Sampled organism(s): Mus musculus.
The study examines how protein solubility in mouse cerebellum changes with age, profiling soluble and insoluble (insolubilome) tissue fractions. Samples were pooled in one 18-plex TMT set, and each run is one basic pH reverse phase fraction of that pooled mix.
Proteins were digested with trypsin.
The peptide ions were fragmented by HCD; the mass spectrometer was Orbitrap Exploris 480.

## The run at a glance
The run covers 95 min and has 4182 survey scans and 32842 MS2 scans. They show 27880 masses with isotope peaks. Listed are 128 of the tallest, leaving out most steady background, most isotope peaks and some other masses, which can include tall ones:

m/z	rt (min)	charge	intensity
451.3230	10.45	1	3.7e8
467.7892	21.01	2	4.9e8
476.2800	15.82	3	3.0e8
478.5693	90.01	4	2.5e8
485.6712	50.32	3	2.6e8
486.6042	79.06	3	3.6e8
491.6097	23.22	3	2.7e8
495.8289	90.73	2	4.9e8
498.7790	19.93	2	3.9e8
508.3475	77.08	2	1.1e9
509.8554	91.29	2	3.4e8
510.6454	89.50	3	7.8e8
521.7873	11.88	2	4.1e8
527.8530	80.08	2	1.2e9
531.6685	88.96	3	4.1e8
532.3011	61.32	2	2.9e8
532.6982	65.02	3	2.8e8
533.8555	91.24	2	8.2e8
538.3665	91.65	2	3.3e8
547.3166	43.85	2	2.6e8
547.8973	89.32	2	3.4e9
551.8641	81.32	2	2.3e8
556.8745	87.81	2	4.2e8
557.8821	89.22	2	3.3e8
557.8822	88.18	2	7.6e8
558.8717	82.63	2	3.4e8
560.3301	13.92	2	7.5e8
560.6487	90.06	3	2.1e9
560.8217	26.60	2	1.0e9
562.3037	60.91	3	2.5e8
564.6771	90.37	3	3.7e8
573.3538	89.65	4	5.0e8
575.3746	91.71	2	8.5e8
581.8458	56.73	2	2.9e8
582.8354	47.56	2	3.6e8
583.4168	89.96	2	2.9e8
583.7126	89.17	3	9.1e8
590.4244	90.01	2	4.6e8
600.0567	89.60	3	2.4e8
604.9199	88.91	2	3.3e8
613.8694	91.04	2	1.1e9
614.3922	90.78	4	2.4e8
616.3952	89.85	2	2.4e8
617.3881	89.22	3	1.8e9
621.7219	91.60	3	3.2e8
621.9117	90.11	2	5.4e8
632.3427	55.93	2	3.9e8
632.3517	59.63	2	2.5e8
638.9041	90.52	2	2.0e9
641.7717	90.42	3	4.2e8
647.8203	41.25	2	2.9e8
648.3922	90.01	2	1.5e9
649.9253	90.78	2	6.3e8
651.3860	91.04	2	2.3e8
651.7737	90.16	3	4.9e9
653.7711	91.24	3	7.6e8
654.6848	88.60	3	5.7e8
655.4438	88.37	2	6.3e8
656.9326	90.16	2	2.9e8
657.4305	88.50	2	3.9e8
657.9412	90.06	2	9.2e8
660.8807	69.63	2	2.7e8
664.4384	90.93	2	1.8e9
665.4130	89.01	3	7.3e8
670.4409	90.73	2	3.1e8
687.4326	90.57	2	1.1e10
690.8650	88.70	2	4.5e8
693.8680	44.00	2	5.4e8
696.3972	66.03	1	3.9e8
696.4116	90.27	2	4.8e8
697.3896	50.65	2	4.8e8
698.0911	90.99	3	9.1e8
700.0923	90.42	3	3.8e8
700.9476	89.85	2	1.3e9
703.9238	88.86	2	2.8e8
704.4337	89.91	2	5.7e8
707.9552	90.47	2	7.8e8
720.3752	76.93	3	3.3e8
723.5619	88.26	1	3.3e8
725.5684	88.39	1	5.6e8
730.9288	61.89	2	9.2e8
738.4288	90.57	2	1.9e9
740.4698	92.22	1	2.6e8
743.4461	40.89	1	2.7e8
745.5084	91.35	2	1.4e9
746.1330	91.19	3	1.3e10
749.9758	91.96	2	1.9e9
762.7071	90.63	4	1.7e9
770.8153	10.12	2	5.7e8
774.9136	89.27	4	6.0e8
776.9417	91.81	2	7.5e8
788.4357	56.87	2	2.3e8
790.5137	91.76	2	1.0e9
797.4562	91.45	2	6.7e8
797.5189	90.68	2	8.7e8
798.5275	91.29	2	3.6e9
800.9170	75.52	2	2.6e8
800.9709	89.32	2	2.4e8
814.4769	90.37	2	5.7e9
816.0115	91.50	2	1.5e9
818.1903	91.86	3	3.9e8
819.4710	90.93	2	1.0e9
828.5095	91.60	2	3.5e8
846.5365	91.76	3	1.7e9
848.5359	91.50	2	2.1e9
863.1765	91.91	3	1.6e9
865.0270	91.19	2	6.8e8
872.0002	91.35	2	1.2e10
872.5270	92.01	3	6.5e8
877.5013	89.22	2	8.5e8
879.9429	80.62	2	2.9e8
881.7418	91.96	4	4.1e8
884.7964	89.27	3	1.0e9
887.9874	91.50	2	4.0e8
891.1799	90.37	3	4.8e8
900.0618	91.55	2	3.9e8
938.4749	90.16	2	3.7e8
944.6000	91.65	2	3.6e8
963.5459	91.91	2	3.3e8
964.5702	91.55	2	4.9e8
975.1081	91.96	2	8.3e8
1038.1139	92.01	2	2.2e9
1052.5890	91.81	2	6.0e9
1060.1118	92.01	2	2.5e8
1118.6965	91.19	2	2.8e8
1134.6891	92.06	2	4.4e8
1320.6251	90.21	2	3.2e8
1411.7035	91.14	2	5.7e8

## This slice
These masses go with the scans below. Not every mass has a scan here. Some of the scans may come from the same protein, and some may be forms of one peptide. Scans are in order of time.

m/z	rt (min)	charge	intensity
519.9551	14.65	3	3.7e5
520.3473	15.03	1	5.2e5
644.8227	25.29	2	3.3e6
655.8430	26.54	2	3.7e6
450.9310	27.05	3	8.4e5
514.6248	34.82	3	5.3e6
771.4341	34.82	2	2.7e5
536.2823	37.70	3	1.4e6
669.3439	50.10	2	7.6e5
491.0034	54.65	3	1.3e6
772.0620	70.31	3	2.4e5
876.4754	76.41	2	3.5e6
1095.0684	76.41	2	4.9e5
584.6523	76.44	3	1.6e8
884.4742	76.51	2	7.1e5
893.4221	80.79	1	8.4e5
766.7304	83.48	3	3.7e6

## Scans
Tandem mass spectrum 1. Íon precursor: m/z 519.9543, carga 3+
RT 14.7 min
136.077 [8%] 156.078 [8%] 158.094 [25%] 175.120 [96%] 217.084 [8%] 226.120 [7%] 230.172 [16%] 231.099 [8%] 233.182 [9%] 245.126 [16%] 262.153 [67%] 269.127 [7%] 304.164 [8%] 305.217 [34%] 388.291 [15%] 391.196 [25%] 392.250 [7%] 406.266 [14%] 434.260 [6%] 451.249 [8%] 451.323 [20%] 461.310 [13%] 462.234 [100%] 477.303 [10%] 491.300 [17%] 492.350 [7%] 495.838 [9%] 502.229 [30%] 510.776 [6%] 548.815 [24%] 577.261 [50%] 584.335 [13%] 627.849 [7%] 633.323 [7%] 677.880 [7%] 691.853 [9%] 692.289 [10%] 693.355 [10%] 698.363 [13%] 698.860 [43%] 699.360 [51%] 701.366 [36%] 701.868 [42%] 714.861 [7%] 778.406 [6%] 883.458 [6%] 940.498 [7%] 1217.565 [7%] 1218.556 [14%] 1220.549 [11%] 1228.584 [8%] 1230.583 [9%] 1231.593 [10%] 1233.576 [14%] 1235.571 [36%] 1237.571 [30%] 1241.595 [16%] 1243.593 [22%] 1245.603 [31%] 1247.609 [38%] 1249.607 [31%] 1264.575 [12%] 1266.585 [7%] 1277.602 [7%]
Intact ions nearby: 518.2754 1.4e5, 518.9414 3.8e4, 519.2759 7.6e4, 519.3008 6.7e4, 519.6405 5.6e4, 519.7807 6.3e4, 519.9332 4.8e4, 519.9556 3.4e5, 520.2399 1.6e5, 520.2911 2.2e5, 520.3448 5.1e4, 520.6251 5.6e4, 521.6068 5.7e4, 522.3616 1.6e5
Ranked matches:
1) (tmtpro)-EK(tmtpro)DDASER	0.99
From: THAP domain-containing protein 1 (Thap1, Q8CHW1)
Peak assignments: y_4 (462.234), y_1 (175.120), y_5 (577.261), intact tag (305.217), y_3 (391.196), y_1-17 (158.094), b_4^2 (548.815), b_3^2 (491.300), a_1 (406.266), b_5^2 (584.335), y_6 (692.289), y_2 (304.164), b_6^2 (627.849), b_1 (434.260)

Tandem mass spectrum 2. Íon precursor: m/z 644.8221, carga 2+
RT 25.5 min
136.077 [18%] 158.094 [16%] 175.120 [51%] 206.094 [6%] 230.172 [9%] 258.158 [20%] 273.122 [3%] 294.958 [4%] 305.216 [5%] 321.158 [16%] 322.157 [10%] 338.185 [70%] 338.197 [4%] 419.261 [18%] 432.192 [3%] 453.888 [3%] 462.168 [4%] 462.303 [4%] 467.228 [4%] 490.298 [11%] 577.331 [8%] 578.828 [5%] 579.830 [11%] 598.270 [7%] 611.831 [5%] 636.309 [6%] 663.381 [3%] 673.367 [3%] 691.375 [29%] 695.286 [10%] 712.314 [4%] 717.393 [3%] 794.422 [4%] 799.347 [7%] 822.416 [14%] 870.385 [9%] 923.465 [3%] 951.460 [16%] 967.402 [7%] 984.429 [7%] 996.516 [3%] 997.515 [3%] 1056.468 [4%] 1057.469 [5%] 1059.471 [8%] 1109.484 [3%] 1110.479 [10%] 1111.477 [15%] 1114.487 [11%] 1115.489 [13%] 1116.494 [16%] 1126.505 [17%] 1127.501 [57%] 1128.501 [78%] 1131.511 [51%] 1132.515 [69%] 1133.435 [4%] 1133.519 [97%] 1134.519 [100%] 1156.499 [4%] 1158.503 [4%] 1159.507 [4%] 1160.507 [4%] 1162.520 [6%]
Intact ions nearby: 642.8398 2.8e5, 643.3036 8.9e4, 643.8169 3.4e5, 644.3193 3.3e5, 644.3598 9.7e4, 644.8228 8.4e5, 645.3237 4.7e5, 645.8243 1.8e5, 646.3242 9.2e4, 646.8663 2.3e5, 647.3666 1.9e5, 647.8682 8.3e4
Ranked matches:
1) (tmtpro)-NASNMEYR	0.99
From: Neuroplastin (Nptn, P97300)
Peak assignments: y_2 (338.185), y_1 (175.120), b_4 (691.375), b_1 (419.261), imm(Y) (136.077), y_1-17 (158.094), y_2-17 (321.158), b_6 (951.460), b_5 (822.416), b_2 (490.298), y_5-17 (695.286), y_7 (870.385), b_3 (577.331), y_4 (598.270), y_6 (799.347), parent-17^2 (636.309), intact tag (305.216), a_5 (794.422), y_5 (712.314), a_2 (462.303), y_3 (467.228), int(SNME) (462.168), int(ASN) (273.122), a_4 (663.381), b_4-18 (673.367), a_6 (923.465)

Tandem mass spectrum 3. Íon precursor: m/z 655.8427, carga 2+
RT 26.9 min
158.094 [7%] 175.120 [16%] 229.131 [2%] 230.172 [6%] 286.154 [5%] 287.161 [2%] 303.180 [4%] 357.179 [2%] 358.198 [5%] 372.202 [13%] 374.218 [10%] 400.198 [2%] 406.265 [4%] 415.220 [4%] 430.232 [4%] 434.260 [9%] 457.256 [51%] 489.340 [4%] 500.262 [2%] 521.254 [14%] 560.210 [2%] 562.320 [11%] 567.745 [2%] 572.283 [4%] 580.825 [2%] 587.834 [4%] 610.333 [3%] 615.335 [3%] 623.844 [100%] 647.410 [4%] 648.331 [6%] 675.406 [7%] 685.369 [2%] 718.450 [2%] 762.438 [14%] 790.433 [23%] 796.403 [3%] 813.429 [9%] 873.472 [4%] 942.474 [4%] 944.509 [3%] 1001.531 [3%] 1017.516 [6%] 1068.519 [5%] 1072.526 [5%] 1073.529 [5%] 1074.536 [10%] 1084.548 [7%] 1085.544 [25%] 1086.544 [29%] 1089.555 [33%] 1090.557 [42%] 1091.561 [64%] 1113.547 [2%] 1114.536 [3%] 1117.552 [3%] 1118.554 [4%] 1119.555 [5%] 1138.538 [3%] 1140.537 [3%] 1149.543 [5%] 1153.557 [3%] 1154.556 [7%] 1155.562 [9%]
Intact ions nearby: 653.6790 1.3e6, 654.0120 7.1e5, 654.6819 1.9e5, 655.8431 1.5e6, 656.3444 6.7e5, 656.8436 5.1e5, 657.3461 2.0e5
Ranked matches:
1) (tmtpro)-EQLDM(ox)AGAR	0.99
From: Dynactin subunit 1 (Dctn1, O08788)
Peak assignments: parent-64^2 (623.844), y_5-64 (457.256), b_4 (790.433), y_1 (175.120), a_4 (762.438), y_5 (521.254), b_2 (562.320), y_4 (374.218), y_8-64 (813.429), b_1 (434.260), y_1-17 (158.094), b_3 (675.406), y_3-17 (286.154), b_8-18 M+1 (1119.555), a_1 (406.265), y_3 (303.180), y_6-64 (572.283), b_5-64 (873.472), a_3 (647.410), b_8-18 (1118.554), b_7-64 (1001.531), b_6-64 (944.509), y_2-17 (229.131), y_7-64 (685.369)

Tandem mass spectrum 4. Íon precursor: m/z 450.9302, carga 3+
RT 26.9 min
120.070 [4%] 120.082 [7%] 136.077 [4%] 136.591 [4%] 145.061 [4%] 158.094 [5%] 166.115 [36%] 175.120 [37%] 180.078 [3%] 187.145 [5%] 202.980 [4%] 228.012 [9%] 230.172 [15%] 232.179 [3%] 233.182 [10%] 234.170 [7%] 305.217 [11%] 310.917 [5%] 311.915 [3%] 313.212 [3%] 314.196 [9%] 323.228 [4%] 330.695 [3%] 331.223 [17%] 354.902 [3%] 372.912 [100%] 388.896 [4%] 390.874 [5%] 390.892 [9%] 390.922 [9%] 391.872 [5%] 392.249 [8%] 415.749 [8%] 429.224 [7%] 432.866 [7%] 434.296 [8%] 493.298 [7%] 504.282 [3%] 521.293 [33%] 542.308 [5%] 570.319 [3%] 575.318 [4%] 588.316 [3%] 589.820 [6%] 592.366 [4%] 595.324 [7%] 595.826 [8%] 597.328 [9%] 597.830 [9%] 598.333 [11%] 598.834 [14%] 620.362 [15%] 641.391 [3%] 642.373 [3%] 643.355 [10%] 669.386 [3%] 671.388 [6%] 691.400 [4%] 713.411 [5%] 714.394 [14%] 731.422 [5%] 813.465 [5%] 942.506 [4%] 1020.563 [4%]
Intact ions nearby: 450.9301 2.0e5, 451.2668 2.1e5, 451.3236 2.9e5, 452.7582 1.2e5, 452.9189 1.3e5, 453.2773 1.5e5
Ranked matches:
1) (tmtpro)-SEVATIDRR	0.99
From: AT-rich interactive domain-containing protein 4A (Arid4a, F8VPQ2)
Peak assignments: y_1 (175.120), y_2^2 (166.115), b_2 (521.293), y_2 (331.223), b_3 (620.362), y_6-17 (714.394), intact tag (305.217), y_5-17 (643.355), y_2-17 (314.196), b_1 (392.249), y_7^2 (415.749), a_2 (493.298), y_3-17 (429.224), y_7-17 (813.465), y_6-18 (713.411), y_6 (731.422), y_1-17 (158.094), y_4-17 (542.308), b_4 (691.400), b_7 (1020.563), a_3 (592.366), y_8-17 (942.506), y_5-18 (642.373), y_2-18 (313.212), y_5^2 (330.695)

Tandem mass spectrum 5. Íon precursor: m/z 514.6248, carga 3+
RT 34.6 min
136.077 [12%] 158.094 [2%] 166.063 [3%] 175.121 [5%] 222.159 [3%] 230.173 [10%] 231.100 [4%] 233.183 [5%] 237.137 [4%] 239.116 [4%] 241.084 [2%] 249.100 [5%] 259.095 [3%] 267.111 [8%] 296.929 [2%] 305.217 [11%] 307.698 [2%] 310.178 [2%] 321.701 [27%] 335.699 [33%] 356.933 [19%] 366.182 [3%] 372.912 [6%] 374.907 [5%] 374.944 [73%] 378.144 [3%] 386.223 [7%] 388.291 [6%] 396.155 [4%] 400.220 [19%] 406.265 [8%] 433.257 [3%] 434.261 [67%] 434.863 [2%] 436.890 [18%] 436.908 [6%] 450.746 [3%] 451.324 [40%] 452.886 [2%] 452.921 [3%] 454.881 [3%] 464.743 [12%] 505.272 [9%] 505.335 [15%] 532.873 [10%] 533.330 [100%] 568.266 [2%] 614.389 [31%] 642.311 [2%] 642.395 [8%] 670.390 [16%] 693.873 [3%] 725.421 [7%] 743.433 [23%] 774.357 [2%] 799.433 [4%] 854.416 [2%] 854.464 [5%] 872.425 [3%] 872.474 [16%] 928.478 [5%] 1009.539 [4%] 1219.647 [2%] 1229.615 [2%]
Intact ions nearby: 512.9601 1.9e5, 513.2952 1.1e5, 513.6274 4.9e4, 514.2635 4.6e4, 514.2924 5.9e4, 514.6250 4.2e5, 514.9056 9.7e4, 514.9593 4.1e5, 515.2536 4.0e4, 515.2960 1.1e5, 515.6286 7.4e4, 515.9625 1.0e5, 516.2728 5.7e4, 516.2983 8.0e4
Ranked matches:
1) (tmtpro)-EVHEEYK(tmtpro)	0.99
From: RNA-binding protein Ro60 (RO60, O08848)
Peak assignments: b_2 (533.330), b_1 (434.261), y_1 (451.324), b_3^2 (335.699), y_2 (614.389), y_3 (743.433), b_4^2 (400.220), y_4 (872.474), b_3 (670.390), a_2 (505.335), imm(Y) (136.077), b_5^2 (464.743), intact tag (305.217), y_5^2 (505.272), int(HE) (267.111), a_1 (406.265), a_3 (642.395), y_3-18 (725.421), int(HE-18) (249.100), y_4-18 (854.464), b_5 (928.478), int(VH) (237.137), b_4 (799.433), int(EE-28) (231.100), y_5 (1009.539), int(HE-28) (239.116), int(HEE) (396.155), int(VHE) (366.182), int(EE) (259.095), int(HEE-18) (378.144), int(EE-18) (241.084), y_2^2 (307.698)

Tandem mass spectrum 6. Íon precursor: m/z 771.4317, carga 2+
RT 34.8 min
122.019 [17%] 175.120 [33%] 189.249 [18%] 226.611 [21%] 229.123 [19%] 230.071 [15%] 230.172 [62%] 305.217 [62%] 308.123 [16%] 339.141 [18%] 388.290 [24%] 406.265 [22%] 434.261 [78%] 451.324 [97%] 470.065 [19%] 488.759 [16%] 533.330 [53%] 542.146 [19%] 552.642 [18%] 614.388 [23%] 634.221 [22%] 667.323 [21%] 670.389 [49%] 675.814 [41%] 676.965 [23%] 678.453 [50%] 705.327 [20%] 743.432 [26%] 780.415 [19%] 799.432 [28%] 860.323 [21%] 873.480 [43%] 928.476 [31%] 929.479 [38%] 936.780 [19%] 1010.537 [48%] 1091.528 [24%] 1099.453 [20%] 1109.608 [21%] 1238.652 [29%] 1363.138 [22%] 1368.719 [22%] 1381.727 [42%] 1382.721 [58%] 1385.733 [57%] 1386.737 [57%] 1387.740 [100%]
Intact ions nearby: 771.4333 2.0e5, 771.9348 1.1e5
The same neutral mass as scan 5, at another charge and at about the same time. Recurring here: scan 5's b_1, b_2, b_3, b_4, b_5, y_1, y_2 and y_3.
Ranked matches:
1) (tmtpro)-EVHEEYK(tmtpro)	0.99
From: RNA-binding protein Ro60 (RO60, O08848)
Peak assignments: y_1 (451.324), b_1 (434.261), intact tag (305.217), b_2 (533.330), b_3 (670.389), b_5 (928.476), b_4 (799.432), y_3 (743.432), y_2 (614.388), a_1 (406.265)

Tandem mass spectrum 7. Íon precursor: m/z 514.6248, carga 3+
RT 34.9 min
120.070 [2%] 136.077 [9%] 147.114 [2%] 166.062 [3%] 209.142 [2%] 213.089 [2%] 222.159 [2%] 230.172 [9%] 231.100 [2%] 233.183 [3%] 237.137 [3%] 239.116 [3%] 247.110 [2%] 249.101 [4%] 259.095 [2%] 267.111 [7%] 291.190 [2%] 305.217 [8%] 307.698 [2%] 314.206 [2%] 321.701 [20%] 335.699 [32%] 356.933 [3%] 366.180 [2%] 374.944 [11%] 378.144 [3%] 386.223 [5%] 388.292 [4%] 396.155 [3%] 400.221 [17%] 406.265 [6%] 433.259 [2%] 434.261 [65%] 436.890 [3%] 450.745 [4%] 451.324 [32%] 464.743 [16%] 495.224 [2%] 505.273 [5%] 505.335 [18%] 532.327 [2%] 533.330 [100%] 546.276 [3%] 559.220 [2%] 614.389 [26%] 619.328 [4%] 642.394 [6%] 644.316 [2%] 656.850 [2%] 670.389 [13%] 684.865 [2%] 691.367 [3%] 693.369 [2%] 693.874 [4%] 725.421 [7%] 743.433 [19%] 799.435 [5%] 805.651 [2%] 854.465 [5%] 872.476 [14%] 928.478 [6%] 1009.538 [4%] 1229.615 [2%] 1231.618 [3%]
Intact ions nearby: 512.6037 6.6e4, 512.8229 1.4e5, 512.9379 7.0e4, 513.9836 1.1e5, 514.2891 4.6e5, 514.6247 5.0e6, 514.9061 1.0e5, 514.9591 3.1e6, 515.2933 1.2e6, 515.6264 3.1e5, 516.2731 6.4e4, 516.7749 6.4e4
Same precursor as scan 5 and at about the same time. The peaks in common include scan 5's b_5^2, y_1, y_2, y_2^2, y_3, y_4, y_5 and y_5^2.
Ranked matches:
1) (tmtpro)-EVHEEYK(tmtpro)	0.99
From: RNA-binding protein Ro60 (RO60, O08848)
Peak assignments: b_2 (533.330), b_1 (434.261), b_3^2 (335.699), y_1 (451.324), y_2 (614.389), y_3 (743.433), a_2 (505.335), b_4^2 (400.221), b_5^2 (464.743), y_4 (872.476), b_3 (670.389), imm(Y) (136.077), intact tag (305.217), int(HE) (267.111), y_3-18 (725.421), a_3 (642.394), a_1 (406.265), b_5 (928.478), b_4 (799.435), y_4-18 (854.465), y_5^2 (505.273), int(HE-18) (249.101), y_5 (1009.538), int(HEE) (396.155), int(HEE-18) (378.144), int(VH) (237.137), b_6^2 (546.276), int(HE-28) (239.116), int(VHE) (366.180), y_2^2 (307.698), int(HEEY) (559.220), int(VH-28) (209.142), int(EE-28) (231.100), int(EE) (259.095), int(VHEE) (495.224)

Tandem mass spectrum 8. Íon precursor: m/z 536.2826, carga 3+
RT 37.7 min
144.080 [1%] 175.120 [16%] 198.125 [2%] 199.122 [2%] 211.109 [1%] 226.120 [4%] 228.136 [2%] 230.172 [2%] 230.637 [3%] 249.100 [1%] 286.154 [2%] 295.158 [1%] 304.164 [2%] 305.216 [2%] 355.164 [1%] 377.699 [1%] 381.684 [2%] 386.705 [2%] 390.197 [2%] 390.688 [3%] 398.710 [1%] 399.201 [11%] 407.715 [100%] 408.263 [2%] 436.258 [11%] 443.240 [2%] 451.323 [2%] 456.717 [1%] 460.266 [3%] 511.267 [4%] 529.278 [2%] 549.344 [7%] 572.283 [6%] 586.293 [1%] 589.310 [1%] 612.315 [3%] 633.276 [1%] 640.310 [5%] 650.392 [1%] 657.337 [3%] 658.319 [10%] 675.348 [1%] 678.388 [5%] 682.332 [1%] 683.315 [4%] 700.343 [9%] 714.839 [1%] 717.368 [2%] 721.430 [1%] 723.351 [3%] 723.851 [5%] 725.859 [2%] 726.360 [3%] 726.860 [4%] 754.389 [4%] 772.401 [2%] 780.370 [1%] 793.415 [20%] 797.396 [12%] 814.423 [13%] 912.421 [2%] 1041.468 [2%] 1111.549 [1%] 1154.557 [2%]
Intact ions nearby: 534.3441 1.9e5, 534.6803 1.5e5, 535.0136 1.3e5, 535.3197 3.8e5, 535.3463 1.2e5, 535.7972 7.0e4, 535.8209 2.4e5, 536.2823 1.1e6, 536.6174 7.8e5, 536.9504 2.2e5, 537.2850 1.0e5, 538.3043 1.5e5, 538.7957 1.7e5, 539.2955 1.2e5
Ranked matches:
1) (tmtpro)-MLEDPQERER	0.99
From: Probable ATP-dependent RNA helicase DDX23 (Ddx23, D3Z0M9)
Peak assignments: y_6^2 (407.715), b_4 (793.415), y_1 (175.120), y_6 (814.423), y_6-17 (797.396), b_1 (436.258), y_6-17^2 (399.201), y_5-17 (700.343), b_2 (549.344), y_4-17 (572.283), b_3 (678.388), int(PQERE) (640.310), int(PQ) (226.120), int(PQER) (511.267), y_3^2 (230.637), y_3 (460.266), y_9-17 (1154.557), y_3-17 (443.240), y_2 (304.164), int(PQ-28) (198.125), intact tag (305.216), y_5 (717.368), a_1 (408.263), y_7-17 (912.421), y_8-17 (1041.468), y_2-18 (286.154), y_6-18^2 (398.710), y_4 (589.310), int(PQE) (355.164), y_4^2 (295.158), y_7-17^2 (456.717), y_9^2 (586.293), a_3 (650.392)

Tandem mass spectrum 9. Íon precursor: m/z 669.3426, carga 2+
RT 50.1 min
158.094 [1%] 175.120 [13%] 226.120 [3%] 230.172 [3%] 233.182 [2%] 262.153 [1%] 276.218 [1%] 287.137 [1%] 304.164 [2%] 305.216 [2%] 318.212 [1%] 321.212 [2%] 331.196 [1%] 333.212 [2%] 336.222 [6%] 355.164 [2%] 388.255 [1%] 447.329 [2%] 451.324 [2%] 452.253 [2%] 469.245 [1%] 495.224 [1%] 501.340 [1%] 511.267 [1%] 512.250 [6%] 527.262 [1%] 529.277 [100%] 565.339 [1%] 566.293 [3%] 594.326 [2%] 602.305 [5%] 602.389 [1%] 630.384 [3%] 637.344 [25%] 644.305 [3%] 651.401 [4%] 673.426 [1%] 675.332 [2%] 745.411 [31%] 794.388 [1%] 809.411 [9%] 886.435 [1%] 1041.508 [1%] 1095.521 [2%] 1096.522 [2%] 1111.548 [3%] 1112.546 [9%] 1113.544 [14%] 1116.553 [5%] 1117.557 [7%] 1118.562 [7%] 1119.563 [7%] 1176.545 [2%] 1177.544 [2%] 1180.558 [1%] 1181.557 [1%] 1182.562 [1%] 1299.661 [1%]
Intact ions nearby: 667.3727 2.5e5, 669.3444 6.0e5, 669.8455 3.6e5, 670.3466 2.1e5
Ranked matches:
1) (tmtpro)-M(ox)LEDPQER	0.99
From: Probable ATP-dependent RNA helicase DDX23 (Ddx23, D3Z0M9)
Peak assignments: y_4 (529.277), b_4-64 (745.411), parent-64^2 (637.344), y_1 (175.120), b_4 (809.411), y_4-17 (512.250), int(PQ) (226.120), y_5 (644.305), b_3-64 (630.384), b_1 (452.253), int(PQE) (355.164), intact tag (305.216), y_2 (304.164), y_1-17 (158.094), y_7 (886.435), b_2-64 (501.340), y_4-18 (511.267), y_2-17 (287.137), b_2 (565.339)

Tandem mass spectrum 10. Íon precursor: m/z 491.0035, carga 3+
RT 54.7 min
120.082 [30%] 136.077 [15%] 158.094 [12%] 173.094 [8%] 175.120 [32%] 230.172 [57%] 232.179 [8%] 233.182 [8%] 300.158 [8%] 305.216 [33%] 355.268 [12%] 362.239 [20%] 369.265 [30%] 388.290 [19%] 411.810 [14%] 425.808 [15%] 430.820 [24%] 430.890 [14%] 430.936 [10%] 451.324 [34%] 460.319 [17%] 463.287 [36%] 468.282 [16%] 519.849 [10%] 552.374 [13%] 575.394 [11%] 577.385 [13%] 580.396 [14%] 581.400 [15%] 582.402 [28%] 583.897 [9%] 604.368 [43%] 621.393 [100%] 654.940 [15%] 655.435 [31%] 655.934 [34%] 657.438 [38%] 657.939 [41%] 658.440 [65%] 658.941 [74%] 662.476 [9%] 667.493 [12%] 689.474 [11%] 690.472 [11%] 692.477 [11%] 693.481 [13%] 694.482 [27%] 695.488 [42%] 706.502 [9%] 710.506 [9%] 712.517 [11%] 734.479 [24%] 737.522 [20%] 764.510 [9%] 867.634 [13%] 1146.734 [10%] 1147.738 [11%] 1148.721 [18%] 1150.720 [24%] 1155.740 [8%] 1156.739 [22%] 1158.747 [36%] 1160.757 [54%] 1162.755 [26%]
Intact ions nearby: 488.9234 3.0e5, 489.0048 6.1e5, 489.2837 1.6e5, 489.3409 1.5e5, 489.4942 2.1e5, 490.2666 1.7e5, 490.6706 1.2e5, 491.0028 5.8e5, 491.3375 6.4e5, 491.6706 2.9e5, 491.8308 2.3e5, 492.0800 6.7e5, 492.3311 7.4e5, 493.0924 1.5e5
Ranked matches:
1) (tmtpro)-K(tmtpro)LHVIPR	0.70
From: U3 small nucleolar RNA-interacting protein 2 (Rrp9, Q91WM3), if the peptide is right
Peak assignments: y_5 (621.393), y_5-17 (604.368), intact tag (305.216), y_1 (175.120), b_1^2 (369.265), y_6 (734.479), b_1 (737.522), b_2^2 (425.808), y_1-17 (158.094)

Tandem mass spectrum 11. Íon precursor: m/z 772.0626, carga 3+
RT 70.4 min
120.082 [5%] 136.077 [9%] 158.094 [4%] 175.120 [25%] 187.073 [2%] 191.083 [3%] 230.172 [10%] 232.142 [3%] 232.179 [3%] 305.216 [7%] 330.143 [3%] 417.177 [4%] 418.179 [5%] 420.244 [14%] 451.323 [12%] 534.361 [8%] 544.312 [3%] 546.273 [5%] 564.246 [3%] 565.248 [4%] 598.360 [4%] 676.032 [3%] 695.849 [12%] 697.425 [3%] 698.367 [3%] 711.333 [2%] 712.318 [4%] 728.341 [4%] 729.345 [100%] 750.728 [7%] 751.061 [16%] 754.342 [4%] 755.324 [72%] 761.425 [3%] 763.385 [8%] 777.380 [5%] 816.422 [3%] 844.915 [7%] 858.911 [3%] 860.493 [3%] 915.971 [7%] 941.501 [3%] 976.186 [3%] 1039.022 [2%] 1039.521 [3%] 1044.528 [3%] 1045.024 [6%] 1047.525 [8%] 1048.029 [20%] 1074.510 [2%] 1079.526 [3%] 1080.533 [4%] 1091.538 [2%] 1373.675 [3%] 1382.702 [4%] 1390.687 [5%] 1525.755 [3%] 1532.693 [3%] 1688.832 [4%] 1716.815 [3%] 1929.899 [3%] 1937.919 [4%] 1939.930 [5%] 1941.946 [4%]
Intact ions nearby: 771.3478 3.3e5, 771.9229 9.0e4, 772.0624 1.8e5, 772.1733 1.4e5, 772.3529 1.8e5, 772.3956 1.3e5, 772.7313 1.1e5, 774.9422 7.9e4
Ranked matches:
1) (tmtpro)-DQREEELGEYYM(ox)K(tmtpro)	0.99
From: Transcription elongation factor SPT5 (Supt5h, O55201)
Peak assignments: parent-64^3 M+1 (751.061), b_1 (420.244), y_1 (451.323), b_9^2 (695.849), imm(Y) (136.077), y_2-64 (534.361), parent-64^3 (750.728), intact tag (305.216), b_9 (1390.687), b_10^2 (777.380), b_6^2 (546.273), y_2 (598.360), a_11 (1688.832), y_3 (761.425), y_4-64 (860.493), y_3-64 (697.425), b_11^2 (858.911), b_4-17 (816.422), b_11 (1716.815), b_6 (1091.538), b_6-17 (1074.510)

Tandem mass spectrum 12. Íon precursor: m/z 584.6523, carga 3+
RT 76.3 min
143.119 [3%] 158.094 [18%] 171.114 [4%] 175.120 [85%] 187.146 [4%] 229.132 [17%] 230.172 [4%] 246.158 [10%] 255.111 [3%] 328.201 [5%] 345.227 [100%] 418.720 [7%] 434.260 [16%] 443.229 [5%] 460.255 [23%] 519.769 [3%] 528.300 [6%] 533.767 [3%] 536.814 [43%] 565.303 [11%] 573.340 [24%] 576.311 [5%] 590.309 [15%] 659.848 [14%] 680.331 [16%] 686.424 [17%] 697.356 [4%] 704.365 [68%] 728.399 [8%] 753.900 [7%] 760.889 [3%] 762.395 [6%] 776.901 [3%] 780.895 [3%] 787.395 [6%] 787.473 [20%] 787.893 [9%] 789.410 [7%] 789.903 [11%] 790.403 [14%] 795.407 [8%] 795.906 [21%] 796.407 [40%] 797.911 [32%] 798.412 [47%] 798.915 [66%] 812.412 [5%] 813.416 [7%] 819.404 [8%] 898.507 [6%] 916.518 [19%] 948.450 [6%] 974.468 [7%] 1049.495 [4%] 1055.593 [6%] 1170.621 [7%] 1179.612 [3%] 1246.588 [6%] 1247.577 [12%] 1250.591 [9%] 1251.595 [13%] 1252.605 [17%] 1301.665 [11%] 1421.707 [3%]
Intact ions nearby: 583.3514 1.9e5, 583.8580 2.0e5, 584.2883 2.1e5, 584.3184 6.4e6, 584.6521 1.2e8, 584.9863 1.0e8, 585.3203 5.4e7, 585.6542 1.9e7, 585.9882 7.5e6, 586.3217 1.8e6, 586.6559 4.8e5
Ranked matches:
1) (tmtpro)-EMDRETLIDVAR	0.99
From: T-complex protein 1 subunit zeta (Cct6a, P80317)
Peak assignments: y_3 (345.227), y_1 (175.120), b_9^2 (704.365), y_9^2 (536.814), y_5 (573.340), y_4 (460.255), y_7 (787.473), y_8 (916.518), y_1-17 (158.094), y_2-17 (229.132), y_6 (686.424), b_3 (680.331), b_1 (434.260), b_7^2 (590.309), y_11^2 (659.848), b_2 (565.303), y_11-17 (1301.665), y_2 (246.158), b_4-17 (819.404), b_10^2 (753.900), b_4^2 (418.720), y_10-17 (1170.621), y_9-17^2 (528.300), y_8-18 (898.507), b_5-17 (948.450), y_9-17 (1055.593), y_3-17 (328.201), y_4-17 (443.229), b_6-17 (1049.495), int(VA) (171.114), b_7 (1179.612), b_6^2 (533.767), int(VA-28) (143.119)

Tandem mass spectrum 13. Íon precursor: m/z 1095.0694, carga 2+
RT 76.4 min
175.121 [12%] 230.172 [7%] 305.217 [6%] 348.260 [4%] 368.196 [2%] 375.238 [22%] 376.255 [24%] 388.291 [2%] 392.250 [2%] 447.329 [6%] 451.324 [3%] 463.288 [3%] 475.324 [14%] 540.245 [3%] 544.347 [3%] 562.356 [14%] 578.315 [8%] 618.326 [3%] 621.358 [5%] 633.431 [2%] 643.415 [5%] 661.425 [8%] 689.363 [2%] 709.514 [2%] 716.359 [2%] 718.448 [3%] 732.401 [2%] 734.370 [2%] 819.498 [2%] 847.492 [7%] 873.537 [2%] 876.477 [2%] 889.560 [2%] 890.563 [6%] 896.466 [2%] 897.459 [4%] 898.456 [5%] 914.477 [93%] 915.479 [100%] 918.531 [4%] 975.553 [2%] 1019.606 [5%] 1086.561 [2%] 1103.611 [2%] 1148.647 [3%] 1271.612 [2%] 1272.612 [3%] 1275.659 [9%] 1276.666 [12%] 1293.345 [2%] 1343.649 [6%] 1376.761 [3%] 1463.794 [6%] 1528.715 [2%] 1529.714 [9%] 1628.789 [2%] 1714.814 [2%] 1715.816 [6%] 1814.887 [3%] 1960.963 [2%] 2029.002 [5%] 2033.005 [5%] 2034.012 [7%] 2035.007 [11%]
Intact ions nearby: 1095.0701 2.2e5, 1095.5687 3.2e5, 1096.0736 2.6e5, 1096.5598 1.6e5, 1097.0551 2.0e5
Ranked matches:
1) (tmtpro)-AVSVGEAGGAGDPGAAAGDSLR	0.99
From: Nonsense-mediated mRNA decay factor SMG8 (Smg8, Q8VE18)
Peak assignments: y_10 M+1 (915.479), y_10 (914.477), b_1 (376.255), y_3 (375.238), b_2 (475.324), b_3 (562.356), y_1 (175.121), b_12 M+1 (1276.666), b_12 (1275.659), b_4 (661.425), b_6 (847.492), a_2 (447.329), intact tag (305.217), b_4-18 (643.415), a_1 (348.260), b_7 (918.531), b_19 (1814.887), y_6 (618.326), b_3-18 (544.347), b_5 (718.448), a_6 (819.498), a_4 (633.431), y_7 (689.363), b_8 (975.553), y_18 (1528.715), y_10-18 (896.466), b_10 (1103.611), y_15 (1271.612), int(PGAAA) (368.196), parent-17^2 (1086.561), y_20 (1714.814)

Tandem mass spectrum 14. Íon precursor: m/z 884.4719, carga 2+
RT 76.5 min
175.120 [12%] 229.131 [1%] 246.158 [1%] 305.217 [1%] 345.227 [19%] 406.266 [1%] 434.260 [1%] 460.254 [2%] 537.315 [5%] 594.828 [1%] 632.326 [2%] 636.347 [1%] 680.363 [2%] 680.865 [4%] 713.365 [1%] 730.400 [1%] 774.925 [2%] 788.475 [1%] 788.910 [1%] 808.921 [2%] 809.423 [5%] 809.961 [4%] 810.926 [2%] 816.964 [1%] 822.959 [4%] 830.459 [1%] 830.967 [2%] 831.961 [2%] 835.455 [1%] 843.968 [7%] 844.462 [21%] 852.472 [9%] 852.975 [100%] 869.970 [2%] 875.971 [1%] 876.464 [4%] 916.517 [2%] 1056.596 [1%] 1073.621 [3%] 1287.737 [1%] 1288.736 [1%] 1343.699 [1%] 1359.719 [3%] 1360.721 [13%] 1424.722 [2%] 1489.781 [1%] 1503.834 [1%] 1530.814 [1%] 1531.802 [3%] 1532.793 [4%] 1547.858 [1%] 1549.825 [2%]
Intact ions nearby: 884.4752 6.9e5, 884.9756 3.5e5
Relative to scan 12, the neutral mass is about 15.99 Da heavier. Recurring here: that scan's b_1, y_1, y_2, y_3, y_4 and y_8.
Ranked matches:
1) (tmtpro)-EM(ox)DRETLIDVAR	0.99
From: T-complex protein 1 subunit zeta (Cct6a, P80317)
Peak assignments: y_3 (345.227), y_1 (175.120), parent-64^2 (852.472), b_9-64 (1359.719), b_3-64 (632.326), y_4 (460.254), y_8 (916.517), y_2 (246.158), a_1 (406.266), b_1 (434.260), intact tag (305.217), y_2-17 (229.131), b_11-17^2 (788.910)

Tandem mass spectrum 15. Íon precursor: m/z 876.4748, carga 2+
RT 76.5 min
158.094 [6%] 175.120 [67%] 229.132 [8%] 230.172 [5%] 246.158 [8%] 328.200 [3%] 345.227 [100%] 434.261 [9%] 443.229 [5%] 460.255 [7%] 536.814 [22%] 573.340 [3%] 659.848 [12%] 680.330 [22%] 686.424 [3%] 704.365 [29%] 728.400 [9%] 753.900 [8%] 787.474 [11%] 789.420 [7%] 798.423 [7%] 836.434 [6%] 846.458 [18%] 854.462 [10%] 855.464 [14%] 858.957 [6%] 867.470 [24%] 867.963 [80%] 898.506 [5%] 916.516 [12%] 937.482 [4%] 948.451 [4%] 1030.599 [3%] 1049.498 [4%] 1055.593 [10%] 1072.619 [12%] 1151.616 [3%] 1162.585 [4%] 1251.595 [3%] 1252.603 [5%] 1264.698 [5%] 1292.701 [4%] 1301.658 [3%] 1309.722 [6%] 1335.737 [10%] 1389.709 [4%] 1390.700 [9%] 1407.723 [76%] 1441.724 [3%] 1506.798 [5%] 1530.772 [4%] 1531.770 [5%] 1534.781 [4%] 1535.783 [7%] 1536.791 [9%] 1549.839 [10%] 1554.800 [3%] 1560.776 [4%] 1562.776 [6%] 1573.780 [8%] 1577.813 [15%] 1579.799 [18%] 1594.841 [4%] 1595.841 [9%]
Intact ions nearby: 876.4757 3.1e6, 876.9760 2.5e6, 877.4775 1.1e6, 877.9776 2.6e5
Same neutral mass as scan 12, in a different charge state and at about the same time. The peaks in common include scan 12's y_3, y_4, y_5, y_6, y_7, y_8, y_9^2 and y_11^2.
Ranked matches:
1) (tmtpro)-EMDRETLIDVAR	0.99
From: T-complex protein 1 subunit zeta (Cct6a, P80317)
Peak assignments: y_3 (345.227), parent-17^2 (867.963), b_9 (1407.723), y_1 (175.120), b_9^2 (704.365), parent-18^2 (867.470), b_3 (680.330), y_9^2 (536.814), y_11^2 (659.848), y_9 (1072.619), y_8 (916.516), y_7 (787.474), y_9-17 (1055.593), b_9-17 (1390.700), b_1 (434.261), b_10^2 (753.900), y_2 (246.158), y_2-17 (229.132), b_11^2 (789.420), y_4 (460.255), y_1-17 (158.094), b_4 (836.434), b_10 (1506.798), y_8-18 (898.506), y_4-17 (443.229), a_8 (1264.698), b_7-17 (1162.585), b_6-17 (1049.498), b_9-18 (1389.709), b_8 (1292.701), b_5-17 (948.451), y_5 (573.340), y_6 (686.424), y_11-17 (1301.658), y_3-17 (328.200)

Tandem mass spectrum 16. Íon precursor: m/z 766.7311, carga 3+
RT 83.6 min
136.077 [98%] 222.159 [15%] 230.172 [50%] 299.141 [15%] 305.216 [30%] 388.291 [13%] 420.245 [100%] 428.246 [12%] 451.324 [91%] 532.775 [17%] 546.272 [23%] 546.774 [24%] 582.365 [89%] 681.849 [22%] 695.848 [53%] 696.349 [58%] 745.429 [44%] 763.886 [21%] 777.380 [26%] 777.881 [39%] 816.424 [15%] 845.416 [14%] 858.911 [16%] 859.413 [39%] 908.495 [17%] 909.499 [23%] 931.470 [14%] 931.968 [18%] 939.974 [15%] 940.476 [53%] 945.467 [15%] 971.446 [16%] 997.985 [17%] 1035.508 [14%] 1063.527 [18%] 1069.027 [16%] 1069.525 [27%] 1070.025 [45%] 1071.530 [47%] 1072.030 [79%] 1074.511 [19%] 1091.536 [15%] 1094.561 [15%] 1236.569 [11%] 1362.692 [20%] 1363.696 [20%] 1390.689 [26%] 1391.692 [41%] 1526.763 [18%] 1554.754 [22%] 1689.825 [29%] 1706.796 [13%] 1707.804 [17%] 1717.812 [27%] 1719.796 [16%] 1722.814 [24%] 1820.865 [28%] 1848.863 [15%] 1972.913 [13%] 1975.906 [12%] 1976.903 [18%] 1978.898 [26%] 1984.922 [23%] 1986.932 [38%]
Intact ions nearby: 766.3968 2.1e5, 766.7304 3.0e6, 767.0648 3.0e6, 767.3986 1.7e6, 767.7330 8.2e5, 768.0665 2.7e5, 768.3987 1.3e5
Relative to scan 11, the neutral mass is about 15.99 Da lighter. The peaks in common include that scan's b_1, b_6, b_6^2, b_9, b_9^2, b_10^2, b_11^2 and y_1. Moved by the same mass: scan 11's y_2 to 582.365, y_3 to 745.429.
Ranked matches:
1) (tmtpro)-DQREEELGEYYMK(tmtpro)	0.99
From: Transcription elongation factor SPT5 (Supt5h, O55201)
Peak assignments: b_1 (420.245), imm(Y) (136.077), y_1 (451.324), y_2 (582.365), b_9^2 M+1 (696.349), b_9^2 (695.848), y_3 (745.429), b_9 M+1 (1391.692), b_10^2 M+1 (777.881), intact tag (305.216), b_10^2 (777.380), b_9 (1390.689), b_6^2 M+1 (546.774), b_6^2 (546.272), a_9 M+1 (1363.696), a_9 (1362.692), b_6-17 (1074.511), y_4 (908.495), b_11^2 (858.911), y_6 (1094.561), b_5-17 (945.467), y_12^2 (939.974), b_4-17 (816.424), b_6 (1091.536)

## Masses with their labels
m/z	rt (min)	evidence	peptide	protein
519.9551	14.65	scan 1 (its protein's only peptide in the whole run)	(tmtpro)-EK(tmtpro)DDASER	Thap1 (rests on one peptide)
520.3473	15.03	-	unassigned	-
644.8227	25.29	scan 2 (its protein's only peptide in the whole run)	(tmtpro)-NASNMEYR	Nptn (rests on one peptide)
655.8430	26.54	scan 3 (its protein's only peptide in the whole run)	(tmtpro)-EQLDM(ox)AGAR	Dctn1 (rests on one peptide)
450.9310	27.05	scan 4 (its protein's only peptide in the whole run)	(tmtpro)-SEVATIDRR	Arid4a (rests on one peptide)
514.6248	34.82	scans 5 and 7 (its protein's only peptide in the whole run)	(tmtpro)-EVHEEYK(tmtpro)	RO60 (rests on one peptide)
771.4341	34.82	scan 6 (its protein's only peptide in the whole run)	(tmtpro)-EVHEEYK(tmtpro)	RO60 (rests on one peptide)
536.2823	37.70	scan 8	(tmtpro)-MLEDPQERER	Ddx23
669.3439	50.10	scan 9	(tmtpro)-M(ox)LEDPQER	Ddx23
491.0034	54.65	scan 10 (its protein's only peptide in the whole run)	(tmtpro)-K(tmtpro)LHVIPR (uncertain)	Rrp9, if the peptide is right (rests on one peptide)
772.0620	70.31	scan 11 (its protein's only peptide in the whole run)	(tmtpro)-DQREEELGEYYM(ox)K(tmtpro)	Supt5h (rests on one peptide)
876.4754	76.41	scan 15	(tmtpro)-EMDRETLIDVAR	Cct6a
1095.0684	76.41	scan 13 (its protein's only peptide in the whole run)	(tmtpro)-AVSVGEAGGAGDPGAAAGDSLR	Smg8 (rests on one peptide)
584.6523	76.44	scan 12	(tmtpro)-EMDRETLIDVAR	Cct6a
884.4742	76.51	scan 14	(tmtpro)-EM(ox)DRETLIDVAR	Cct6a
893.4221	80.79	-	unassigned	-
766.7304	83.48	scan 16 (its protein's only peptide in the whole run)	(tmtpro)-DQREEELGEYYMK(tmtpro)	Supt5h (rests on one peptide)

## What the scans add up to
- Scans 8 and 9: 2 peptides of Probable ATP-dependent RNA helicase DDX23 (Ddx23, D3Z0M9). These scans cover residues 204-213 of its 819 residues.